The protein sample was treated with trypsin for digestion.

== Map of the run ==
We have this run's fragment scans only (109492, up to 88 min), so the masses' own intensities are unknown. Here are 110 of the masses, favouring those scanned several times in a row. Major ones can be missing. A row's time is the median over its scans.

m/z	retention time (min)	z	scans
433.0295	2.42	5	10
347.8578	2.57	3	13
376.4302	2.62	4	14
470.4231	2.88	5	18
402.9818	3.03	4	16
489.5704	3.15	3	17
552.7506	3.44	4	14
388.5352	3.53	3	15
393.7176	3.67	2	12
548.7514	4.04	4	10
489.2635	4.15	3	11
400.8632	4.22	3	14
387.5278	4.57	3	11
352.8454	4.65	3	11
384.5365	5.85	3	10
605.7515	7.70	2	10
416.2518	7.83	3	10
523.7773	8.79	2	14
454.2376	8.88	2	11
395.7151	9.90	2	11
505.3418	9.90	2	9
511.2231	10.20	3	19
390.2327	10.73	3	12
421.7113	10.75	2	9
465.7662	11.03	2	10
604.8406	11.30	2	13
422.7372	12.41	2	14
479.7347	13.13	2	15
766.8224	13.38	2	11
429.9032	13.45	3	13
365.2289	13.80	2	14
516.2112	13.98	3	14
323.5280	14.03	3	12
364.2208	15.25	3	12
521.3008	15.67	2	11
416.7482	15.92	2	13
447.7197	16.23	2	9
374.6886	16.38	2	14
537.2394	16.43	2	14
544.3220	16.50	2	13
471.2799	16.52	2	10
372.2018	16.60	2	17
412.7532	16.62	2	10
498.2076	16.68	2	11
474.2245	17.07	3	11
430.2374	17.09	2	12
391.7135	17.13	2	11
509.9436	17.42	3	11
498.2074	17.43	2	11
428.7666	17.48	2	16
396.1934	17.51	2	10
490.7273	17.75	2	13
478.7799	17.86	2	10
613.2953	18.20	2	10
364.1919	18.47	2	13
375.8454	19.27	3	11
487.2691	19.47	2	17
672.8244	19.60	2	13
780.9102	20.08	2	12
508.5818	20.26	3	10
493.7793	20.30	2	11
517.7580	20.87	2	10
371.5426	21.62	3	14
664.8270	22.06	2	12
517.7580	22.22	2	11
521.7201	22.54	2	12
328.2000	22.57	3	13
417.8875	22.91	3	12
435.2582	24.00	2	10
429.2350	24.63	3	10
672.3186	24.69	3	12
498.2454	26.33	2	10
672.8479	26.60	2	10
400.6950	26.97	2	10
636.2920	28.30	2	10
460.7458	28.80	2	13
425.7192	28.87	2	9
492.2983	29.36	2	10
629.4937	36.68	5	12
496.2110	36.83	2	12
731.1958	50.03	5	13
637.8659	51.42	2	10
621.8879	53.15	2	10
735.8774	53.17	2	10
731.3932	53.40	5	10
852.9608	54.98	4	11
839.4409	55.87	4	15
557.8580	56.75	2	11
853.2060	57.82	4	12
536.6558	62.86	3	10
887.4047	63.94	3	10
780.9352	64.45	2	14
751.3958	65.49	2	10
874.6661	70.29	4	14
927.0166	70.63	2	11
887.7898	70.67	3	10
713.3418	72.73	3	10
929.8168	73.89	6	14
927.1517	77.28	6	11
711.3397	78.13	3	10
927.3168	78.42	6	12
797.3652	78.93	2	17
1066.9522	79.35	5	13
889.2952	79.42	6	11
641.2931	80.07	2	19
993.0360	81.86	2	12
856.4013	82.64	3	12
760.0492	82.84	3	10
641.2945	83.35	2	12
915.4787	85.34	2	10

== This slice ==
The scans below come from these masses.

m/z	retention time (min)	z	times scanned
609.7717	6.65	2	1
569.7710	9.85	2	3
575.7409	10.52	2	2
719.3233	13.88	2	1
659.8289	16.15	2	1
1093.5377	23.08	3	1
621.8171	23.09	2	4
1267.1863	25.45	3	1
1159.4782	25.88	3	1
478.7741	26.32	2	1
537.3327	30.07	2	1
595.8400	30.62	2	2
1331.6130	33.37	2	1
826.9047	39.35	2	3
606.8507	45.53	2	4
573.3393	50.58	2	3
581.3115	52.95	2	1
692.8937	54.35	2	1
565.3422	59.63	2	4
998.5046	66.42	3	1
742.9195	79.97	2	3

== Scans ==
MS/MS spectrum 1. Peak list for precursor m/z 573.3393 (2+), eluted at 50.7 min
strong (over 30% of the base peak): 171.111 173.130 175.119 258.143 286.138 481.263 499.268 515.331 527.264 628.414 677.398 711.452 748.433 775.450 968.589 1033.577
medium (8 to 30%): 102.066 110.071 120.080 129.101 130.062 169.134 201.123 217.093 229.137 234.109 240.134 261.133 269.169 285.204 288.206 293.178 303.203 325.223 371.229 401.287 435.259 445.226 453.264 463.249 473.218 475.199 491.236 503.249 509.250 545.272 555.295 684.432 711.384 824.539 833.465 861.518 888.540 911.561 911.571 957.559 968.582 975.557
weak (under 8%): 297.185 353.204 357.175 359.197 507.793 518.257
Sequence: LGSLM(ox)LNILR
Confidence: secure
Annotation: 175.119 y1+, 288.206 y2+, 401.287 y3+, 515.331 y4+, 628.414 y5+, 775.450 y6+, 888.540 y7+, 975.557 y8+, 171.111 b2+, 258.143 b3+, 371.229 b4+, 518.257 b5+, 711.452 y6-CH4SO+, 824.539 y7-CH4SO+, 911.571 y8-CH4SO+, 957.559 y8-H2O+, 968.589 y9-CH4SO+, 507.793 y9-H2O++, 240.134 b3-H2O+

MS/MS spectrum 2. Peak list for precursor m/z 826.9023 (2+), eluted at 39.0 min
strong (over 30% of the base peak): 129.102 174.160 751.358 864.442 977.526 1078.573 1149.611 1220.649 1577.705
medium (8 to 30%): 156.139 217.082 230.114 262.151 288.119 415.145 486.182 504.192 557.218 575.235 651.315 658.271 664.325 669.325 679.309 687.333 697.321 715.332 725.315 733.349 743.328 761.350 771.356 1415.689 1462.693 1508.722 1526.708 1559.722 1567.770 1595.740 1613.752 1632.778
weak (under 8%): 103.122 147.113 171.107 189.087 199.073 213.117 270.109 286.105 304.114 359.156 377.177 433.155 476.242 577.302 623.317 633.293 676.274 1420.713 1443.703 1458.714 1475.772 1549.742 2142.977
Sequence: TDSEAATLLSSTVDSR
Confidence: secure
Annotation: 262.151 y2+, 377.177 y3+, 476.242 y4+, 664.325 y6+, 751.358 y7+, 864.442 y8+, 977.526 y9+, 1078.573 y10+, 1149.611 y11+, 1220.649 y12+, 217.082 b2+, 304.114 b3+, 433.155 b4+, 504.192 b5+, 575.235 b6+, 676.274 b7+, 733.349 y7-H2O+, 199.073 b2-H2O+, 286.105 b3-H2O+, 415.145 b4-H2O+, 486.182 b5-H2O+, 557.218 b6-H2O+, 658.271 b7-H2O+, 771.356 b8-H2O+, 189.087 a2+, 270.109 internal-SEA-H2O, 288.119 internal-SEA, 359.156 internal-SEAA

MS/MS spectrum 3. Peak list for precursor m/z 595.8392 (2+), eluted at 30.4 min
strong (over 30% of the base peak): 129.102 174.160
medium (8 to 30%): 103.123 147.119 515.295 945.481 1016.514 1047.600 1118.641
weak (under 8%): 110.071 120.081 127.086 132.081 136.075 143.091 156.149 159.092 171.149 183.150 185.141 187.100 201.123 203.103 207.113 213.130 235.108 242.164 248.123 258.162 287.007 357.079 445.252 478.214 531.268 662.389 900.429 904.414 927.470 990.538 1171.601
Sequence: no peptide assigned

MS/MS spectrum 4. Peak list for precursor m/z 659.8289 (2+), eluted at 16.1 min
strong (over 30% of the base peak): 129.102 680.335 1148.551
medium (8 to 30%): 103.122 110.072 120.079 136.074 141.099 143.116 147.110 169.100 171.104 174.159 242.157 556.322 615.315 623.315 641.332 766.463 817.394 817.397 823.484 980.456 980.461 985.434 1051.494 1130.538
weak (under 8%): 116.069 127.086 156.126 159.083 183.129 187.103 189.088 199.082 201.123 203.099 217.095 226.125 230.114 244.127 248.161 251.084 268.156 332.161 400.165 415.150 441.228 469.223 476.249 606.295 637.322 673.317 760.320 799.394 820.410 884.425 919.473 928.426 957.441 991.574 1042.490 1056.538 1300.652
Sequence: GIPAYHGFGGNTK
Confidence: secure
Annotation: 248.161 y2+, 476.249 y5+, 623.315 y6+, 680.335 y7+, 817.397 y8+, 980.461 y9+, 1051.494 y10+, 1148.551 y11+, 129.102 y1-H2O+, 606.295 y6-NH3+, 332.161 y7-NH3++, 799.394 y8-H2O+, 1130.538 y11-H2O+, 143.116 a2+, 469.223 internal-PAYH, 110.072 imm. H, 120.079 imm. F, 136.074 imm. Y

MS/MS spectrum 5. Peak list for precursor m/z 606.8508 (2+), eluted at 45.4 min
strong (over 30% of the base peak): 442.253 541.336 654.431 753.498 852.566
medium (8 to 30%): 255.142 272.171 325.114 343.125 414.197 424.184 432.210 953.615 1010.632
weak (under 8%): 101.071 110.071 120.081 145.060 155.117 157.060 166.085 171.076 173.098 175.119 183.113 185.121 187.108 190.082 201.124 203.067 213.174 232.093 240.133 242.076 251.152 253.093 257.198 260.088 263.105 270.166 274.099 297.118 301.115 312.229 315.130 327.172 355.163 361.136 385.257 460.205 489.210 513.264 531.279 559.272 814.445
Sequence: SN(deam)GTVVLVGLPR
Confidence: secure
Annotation: 175.119 y1+, 272.171 y2+, 385.257 y3+, 654.431 y6+, 753.498 y7+, 852.566 y8+, 953.615 y9+, 1010.632 y10+, 203.067 b2+, 260.088 b3+, 361.136 b4+, 460.205 b5+, 559.272 b6+, 255.142 y2-NH3+, 242.076 b3-H2O+, 343.125 b4-H2O+, 232.093 a3+, 432.210 a5+, 531.279 a6+, 183.113 internal-TV-H2O, 201.124 internal-TV, 312.229 internal-VVL

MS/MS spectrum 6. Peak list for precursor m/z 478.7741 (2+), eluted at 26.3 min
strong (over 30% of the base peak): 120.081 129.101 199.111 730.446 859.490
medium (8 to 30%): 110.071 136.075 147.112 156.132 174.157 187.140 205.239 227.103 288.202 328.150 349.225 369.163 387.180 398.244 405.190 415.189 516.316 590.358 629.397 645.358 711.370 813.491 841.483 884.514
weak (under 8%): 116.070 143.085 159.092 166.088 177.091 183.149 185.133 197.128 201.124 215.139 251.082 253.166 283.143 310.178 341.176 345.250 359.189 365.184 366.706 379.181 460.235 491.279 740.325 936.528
Sequence: PETLVELR
Confidence: secure
Annotation: 288.202 y2+, 516.316 y4+, 629.397 y5+, 730.446 y6+, 859.490 y7+, 227.103 b2+, 328.150 b3+, 841.483 y7-H2O+, 199.111 a2+

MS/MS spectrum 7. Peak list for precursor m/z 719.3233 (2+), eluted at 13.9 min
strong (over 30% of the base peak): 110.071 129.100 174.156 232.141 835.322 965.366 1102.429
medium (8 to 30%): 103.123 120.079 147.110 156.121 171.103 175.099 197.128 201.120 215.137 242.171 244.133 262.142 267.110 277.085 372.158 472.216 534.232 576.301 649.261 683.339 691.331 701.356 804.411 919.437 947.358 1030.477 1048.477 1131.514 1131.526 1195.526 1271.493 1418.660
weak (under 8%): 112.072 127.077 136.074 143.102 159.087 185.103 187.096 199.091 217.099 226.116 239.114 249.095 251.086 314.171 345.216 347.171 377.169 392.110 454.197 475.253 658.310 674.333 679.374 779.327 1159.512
Sequence: EIM(ox)EDLDTNVDK
Confidence: secure
Annotation: 147.110 y1+, 262.142 y2+, 475.253 y4+, 576.301 y5+, 691.331 y6+, 804.411 y7+, 919.437 y8+, 1048.477 y9+, 1195.526 y10+, 244.133 y2-H2O+, 1030.477 y9-H2O+, 1131.526 y10-CH4SO+, 372.158 b3-H2O+, 215.137 a2+

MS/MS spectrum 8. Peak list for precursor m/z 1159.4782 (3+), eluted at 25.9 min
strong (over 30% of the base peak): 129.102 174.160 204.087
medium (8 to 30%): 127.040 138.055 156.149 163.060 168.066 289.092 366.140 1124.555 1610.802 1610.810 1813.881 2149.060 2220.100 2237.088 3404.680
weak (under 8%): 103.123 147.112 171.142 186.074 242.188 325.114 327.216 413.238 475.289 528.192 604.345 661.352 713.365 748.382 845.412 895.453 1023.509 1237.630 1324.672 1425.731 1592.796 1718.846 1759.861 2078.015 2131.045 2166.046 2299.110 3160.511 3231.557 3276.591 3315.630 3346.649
Sequence: N(HexNAc2Hex9)ATSLTQFSADSLQK via the M+1 peak
Confidence: probable
Annotation: 147.112 y1+, 475.289 y4+, 661.352 y6+, 748.382 y7+, 895.453 y8+, 1023.509 y9+, 1124.555 y10+, 1237.630 y11+, 1324.672 y12+, 1425.731 y13+, 713.365 y13++, 129.102 y1-H2O+, 845.412 b8-H2O+, 138.055 oxonium HexNAc fragment, 168.066 oxonium HexNAc-2H2O, 186.074 oxonium HexNAc-H2O, 204.087 oxonium HexNAc, 366.140 oxonium HexHexNAc, 528.192 oxonium Hex2HexNAc, 1610.802 Y0+, 1813.881 Y1+

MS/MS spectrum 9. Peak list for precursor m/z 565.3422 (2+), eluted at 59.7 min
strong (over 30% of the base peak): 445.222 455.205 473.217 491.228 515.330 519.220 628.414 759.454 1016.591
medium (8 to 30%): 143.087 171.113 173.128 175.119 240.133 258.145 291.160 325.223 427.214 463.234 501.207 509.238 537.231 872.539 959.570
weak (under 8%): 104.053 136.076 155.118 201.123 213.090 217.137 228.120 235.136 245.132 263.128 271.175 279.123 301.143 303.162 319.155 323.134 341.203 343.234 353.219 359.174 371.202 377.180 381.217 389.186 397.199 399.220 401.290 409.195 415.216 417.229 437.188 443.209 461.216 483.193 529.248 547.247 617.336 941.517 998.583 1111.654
Compared with scan 1, this peptide measures about 15.99 Da lighter. Recurring here: scan 1's b2+, b3+, y1+, y3+, y4+ and y5+. Moved by the same mass: that scan's y6+ to 759.454, y7+ to 872.539, y8+ to 959.570.
Sequence: LGSLMLNILR
Confidence: secure
Annotation: 175.119 y1+, 401.290 y3+, 515.330 y4+, 628.414 y5+, 759.454 y6+, 872.539 y7+, 959.570 y8+, 1016.591 y9+, 171.113 b2+, 258.145 b3+, 271.175 y2-NH3+, 998.583 y9-H2O+, 240.133 b3-H2O+, 353.219 b4-H2O+, 173.128 internal-SL-CO, 201.123 internal-SL, 217.137 internal-LM-CO, 245.132 internal-LM, 359.174 internal-MLN, 389.186 internal-GSLM, 104.053 imm. M

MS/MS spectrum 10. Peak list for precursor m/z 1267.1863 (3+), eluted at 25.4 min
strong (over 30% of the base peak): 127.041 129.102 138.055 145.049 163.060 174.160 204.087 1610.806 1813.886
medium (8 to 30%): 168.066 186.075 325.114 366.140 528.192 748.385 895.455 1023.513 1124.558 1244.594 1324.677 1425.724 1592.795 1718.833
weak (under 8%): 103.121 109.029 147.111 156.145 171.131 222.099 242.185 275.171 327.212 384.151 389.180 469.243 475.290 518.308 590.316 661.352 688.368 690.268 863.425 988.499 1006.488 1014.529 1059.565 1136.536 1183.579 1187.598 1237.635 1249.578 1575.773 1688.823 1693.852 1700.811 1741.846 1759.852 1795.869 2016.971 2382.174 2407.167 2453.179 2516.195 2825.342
Sequence: N(HexNAc2Hex11)ATSLTQFSADSLQK
Confidence: probable
Annotation: 147.111 y1+, 275.171 y2+, 475.290 y4+, 590.316 y5+, 661.352 y6+, 748.385 y7+, 895.455 y8+, 1023.513 y9+, 1124.558 y10+, 1237.635 y11+, 1324.677 y12+, 1425.724 y13+, 863.425 b8+, 129.102 y1-H2O+, 1006.488 y9-NH3+, 469.243 b5-H2O+, 138.055 oxonium HexNAc fragment, 168.066 oxonium HexNAc-2H2O, 186.075 oxonium HexNAc-H2O, 204.087 oxonium HexNAc, 366.140 oxonium HexHexNAc, 528.192 oxonium Hex2HexNAc, 1610.806 Y0+, 1813.886 Y1+, 2016.971 Y2+

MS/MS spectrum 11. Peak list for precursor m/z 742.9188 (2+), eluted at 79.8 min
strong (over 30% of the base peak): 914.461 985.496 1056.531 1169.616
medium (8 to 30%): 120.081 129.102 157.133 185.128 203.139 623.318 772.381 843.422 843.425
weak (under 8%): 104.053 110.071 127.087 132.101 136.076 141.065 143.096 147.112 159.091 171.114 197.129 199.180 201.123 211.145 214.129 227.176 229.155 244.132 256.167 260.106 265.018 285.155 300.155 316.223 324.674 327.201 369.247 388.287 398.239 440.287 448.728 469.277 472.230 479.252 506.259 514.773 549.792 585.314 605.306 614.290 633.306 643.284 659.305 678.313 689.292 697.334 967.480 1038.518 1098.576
Sequence: DKDTQALAAAALLAL
Confidence: secure
Annotation: 132.101 y1+, 203.139 y2+, 316.223 y3+, 244.132 b2+, 659.305 b6+, 772.381 b7+, 843.422 b8+, 914.461 b9+, 985.496 b10+, 1056.531 b11+, 1169.616 b12+, 585.314 b12++, 185.128 y2-H2O+, 448.728 b9-H2O++, 967.480 b10-H2O+, 1038.518 b11-H2O+, 199.180 internal-LL-CO, 227.176 internal-LL, 256.167 internal-ALA, 285.155 internal-AAAA, 327.201 internal-ALAA, 369.247 internal-AALL

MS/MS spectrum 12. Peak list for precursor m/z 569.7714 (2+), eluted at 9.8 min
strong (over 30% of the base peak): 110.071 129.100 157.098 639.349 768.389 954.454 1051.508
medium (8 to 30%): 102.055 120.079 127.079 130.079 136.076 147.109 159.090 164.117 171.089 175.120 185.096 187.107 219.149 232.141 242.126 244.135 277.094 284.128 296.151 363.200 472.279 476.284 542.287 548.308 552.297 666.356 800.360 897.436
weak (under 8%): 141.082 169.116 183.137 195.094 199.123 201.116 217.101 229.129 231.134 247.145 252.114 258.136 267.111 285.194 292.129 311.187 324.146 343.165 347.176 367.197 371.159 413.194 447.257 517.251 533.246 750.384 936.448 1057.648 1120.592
Sequence: SPGEEYLTSR
Confidence: secure
Annotation: 175.120 y1+, 363.200 y3+, 476.284 y4+, 639.349 y5+, 768.389 y6+, 897.436 y7+, 954.454 y8+, 1051.508 y9+, 185.096 b2+, 371.159 b4+, 750.384 y6-H2O+, 936.448 y8-H2O+, 517.251 y9-H2O++, 157.098 a2+, 343.165 a4+, 102.055 imm. E, 136.076 imm. Y

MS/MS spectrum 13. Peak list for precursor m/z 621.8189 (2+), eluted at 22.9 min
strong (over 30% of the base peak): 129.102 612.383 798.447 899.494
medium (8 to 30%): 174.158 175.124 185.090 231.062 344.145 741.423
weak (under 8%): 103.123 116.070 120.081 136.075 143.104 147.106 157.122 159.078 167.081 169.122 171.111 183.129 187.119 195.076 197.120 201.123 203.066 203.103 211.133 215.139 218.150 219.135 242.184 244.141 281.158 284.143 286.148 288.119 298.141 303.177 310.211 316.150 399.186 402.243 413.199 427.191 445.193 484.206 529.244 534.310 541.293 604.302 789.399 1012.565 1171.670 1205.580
Sequence: DDLTGEPLVQR
Confidence: secure
Annotation: 303.177 y2+, 402.243 y3+, 612.383 y5+, 741.423 y6+, 798.447 y7+, 899.494 y8+, 231.062 b2+, 344.145 b3+, 445.193 b4+, 286.148 y2-NH3+, 484.206 b5-H2O+, 203.066 a2+, 316.150 a3+, 215.139 internal-LT, 288.119 internal-TGE, 310.211 internal-PLV

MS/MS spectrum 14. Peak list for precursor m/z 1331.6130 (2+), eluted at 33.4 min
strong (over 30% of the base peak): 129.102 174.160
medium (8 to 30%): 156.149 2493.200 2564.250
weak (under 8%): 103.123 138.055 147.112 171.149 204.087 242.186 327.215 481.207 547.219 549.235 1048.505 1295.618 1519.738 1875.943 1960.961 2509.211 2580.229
Sequence: unidentified

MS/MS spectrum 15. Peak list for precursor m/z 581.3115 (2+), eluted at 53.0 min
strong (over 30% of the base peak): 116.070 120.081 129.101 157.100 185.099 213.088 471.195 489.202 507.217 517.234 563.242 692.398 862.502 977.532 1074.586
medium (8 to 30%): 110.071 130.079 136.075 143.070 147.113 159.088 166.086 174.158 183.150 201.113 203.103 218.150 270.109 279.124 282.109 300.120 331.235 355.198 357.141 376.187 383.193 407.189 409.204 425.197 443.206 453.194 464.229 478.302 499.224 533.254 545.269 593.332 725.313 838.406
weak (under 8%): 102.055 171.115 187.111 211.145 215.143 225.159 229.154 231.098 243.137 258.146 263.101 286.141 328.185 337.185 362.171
Sequence: SPDGLVDFLAK
Confidence: secure
Annotation: 147.113 y1+, 218.150 y2+, 331.235 y3+, 478.302 y4+, 593.332 y5+, 692.398 y6+, 862.502 y8+, 977.532 y9+, 1074.586 y10+, 300.120 b3+, 357.141 b4+, 129.101 y1-H2O+, 282.109 b3-H2O+, 270.109 internal-PDG, 286.141 internal-DGL, 328.185 internal-LVD, 362.171 internal-VDF, 376.187 internal-DFL, 383.193 internal-PDGL, 120.081 imm. F

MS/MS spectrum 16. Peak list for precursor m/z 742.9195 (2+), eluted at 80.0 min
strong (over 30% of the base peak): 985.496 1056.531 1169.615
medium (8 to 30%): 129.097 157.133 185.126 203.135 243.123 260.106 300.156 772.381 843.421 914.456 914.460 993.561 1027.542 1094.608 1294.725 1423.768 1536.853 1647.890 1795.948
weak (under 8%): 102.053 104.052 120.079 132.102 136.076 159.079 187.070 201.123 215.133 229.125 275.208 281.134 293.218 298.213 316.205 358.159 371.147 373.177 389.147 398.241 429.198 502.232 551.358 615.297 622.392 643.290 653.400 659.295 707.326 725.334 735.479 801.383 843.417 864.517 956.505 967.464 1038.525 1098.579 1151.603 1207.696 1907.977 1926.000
Same precursor as scan 11 and at about the same time. Shared peaks include that scan's b7+, b8+, b9+, b10+, b11+, b12+, y1+ and y2+.
Sequence: DKDTQALAAAALLAL
Confidence: secure
Annotation: 132.102 y1+, 203.135 y2+, 659.295 b6+, 772.381 b7+, 843.421 b8+, 914.460 b9+, 985.496 b10+, 1056.531 b11+, 1169.615 b12+, 298.213 y3-H2O+, 1038.525 b11-H2O+, 1151.603 b12-H2O+

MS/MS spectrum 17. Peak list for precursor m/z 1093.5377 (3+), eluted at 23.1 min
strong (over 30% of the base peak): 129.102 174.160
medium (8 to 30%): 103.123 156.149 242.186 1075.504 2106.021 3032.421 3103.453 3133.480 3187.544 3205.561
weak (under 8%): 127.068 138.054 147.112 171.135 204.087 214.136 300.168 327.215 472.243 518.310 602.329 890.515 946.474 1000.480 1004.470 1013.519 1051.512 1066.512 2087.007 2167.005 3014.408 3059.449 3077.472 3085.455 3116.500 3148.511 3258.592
Sequence: unassigned

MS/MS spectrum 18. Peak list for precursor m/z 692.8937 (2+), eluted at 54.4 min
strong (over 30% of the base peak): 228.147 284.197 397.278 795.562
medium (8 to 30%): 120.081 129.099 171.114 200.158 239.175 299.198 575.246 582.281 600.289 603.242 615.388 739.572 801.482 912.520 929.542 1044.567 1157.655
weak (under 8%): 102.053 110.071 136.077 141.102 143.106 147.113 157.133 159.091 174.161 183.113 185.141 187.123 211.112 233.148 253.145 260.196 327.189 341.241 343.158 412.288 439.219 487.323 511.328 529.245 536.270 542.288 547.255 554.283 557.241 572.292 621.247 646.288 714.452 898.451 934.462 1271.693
Sequence: INLDQSVQNLLK
Confidence: secure
Annotation: 147.113 y1+, 260.196 y2+, 487.323 y4+, 615.388 y5+, 714.452 y6+, 801.482 y7+, 929.542 y8+, 1044.567 y9+, 1157.655 y10+, 1271.693 y11+, 912.520 y8-NH3+, 439.219 b4-NH3+, 343.158 internal-NLD

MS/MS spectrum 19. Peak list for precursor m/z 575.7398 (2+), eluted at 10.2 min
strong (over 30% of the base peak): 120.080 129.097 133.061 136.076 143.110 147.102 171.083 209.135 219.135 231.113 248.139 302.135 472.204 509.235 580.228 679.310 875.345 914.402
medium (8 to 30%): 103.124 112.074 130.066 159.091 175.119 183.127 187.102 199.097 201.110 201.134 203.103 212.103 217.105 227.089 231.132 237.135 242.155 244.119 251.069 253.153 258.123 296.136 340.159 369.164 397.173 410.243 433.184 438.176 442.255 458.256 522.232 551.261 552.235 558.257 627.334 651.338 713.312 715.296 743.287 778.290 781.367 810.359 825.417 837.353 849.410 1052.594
Sequence: QFPNQCHYGG
Confidence: favoured
Annotation: 133.061 y2+, 433.184 y4+, 778.290 y7+, 875.345 y8+, 438.176 y8++, 258.123 b2-H2O+, 837.353 b7-H2O+, 248.139 a2+, 340.159 internal-PNQ, 580.228 internal-PNQCH, 743.287 internal-PNQCHY, 120.080 imm. F, 136.076 imm. Y

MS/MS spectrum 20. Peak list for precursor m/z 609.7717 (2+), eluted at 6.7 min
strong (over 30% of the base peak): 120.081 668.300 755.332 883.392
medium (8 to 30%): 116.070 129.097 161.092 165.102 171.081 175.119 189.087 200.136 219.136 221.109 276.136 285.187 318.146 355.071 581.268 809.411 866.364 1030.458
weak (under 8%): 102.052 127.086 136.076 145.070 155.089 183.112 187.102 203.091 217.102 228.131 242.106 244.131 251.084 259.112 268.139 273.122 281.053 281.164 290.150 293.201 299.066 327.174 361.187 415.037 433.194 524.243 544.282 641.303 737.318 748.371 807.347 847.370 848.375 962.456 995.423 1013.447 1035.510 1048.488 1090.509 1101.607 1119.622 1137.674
Sequence: STFQSSGYADR
Confidence: secure
Annotation: 175.119 y1+, 290.150 y2+, 361.187 y3+, 524.243 y4+, 581.268 y5+, 668.300 y6+, 755.332 y7+, 883.392 y8+, 1030.458 y9+, 189.087 b2+, 273.122 y2-NH3+, 737.318 y7-H2O+, 866.364 y8-NH3+, 433.194 y8-H2O++, 318.146 b3-H2O+, 161.092 a2+, 276.136 internal-FQ, 120.081 imm. F, 136.076 imm. Y

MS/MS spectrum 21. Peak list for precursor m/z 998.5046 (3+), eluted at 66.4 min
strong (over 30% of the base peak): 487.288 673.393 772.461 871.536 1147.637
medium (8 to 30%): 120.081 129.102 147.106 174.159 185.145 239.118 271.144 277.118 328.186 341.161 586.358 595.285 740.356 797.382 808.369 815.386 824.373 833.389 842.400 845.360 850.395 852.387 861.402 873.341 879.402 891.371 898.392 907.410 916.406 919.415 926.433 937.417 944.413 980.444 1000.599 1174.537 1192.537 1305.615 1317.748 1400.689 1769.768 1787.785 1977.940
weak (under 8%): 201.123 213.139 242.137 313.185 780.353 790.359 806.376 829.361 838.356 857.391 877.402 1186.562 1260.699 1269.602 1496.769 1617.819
Sequence: VLDYSTEEPSAIAGNEGLFEVVSVPSGVK
Confidence: secure
Annotation: 487.288 y5+, 586.358 y6+, 673.393 y7+, 772.461 y8+, 871.536 y9+, 1147.637 y11+, 1260.699 y12+, 1317.748 y13+, 1617.819 y16+, 328.186 b3+, 808.369 b7+, 937.417 b8+, 1192.537 b11+, 1305.615 b12+, 129.102 y1-H2O+, 790.359 b7-H2O+, 919.415 b8-H2O+, 1174.537 b11-H2O+, 277.118 internal-FE, 313.185 internal-AIAG, 120.081 imm. F

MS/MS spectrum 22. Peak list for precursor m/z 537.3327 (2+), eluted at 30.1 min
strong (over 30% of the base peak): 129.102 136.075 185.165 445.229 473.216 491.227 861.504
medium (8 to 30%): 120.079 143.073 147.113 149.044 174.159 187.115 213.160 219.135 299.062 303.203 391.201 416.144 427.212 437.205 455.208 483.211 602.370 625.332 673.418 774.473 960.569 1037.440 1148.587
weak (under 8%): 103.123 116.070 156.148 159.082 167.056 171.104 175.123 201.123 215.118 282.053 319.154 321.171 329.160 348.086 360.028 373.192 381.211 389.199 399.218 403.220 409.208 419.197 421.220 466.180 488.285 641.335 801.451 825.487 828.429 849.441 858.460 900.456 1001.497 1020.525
Sequence: IVSTASVLGVK
Confidence: secure
Annotation: 147.113 y1+, 303.203 y3+, 673.418 y7+, 774.473 y8+, 861.504 y9+, 960.569 y10+, 213.160 b2+, 129.102 y1-H2O+, 185.165 a2+

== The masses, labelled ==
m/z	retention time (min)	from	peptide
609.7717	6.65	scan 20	STFQSSGYADR
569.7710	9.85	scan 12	SPGEEYLTSR
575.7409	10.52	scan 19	QFPNQCHYGG (uncertain)
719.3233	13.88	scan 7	EIM(ox)EDLDTNVDK
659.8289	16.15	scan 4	GIPAYHGFGGNTK
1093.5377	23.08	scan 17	unknown
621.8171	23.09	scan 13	DDLTGEPLVQR
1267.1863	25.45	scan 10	N(HexNAc2Hex11)ATSLTQFSADSLQK
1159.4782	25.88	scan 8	N(HexNAc2Hex9)ATSLTQFSADSLQK via the M+1 peak
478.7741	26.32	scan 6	PETLVELR
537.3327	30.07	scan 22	IVSTASVLGVK
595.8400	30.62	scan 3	unknown
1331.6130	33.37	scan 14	unknown
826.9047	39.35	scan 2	TDSEAATLLSSTVDSR
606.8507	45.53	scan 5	SN(deam)GTVVLVGLPR
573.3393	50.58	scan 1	LGSLM(ox)LNILR
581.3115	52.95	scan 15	SPDGLVDFLAK
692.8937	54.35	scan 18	INLDQSVQNLLK
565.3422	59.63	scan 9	LGSLMLNILR
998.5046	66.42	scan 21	VLDYSTEEPSAIAGNEGLFEVVSVPSGVK
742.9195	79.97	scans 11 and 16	DKDTQALAAAALLAL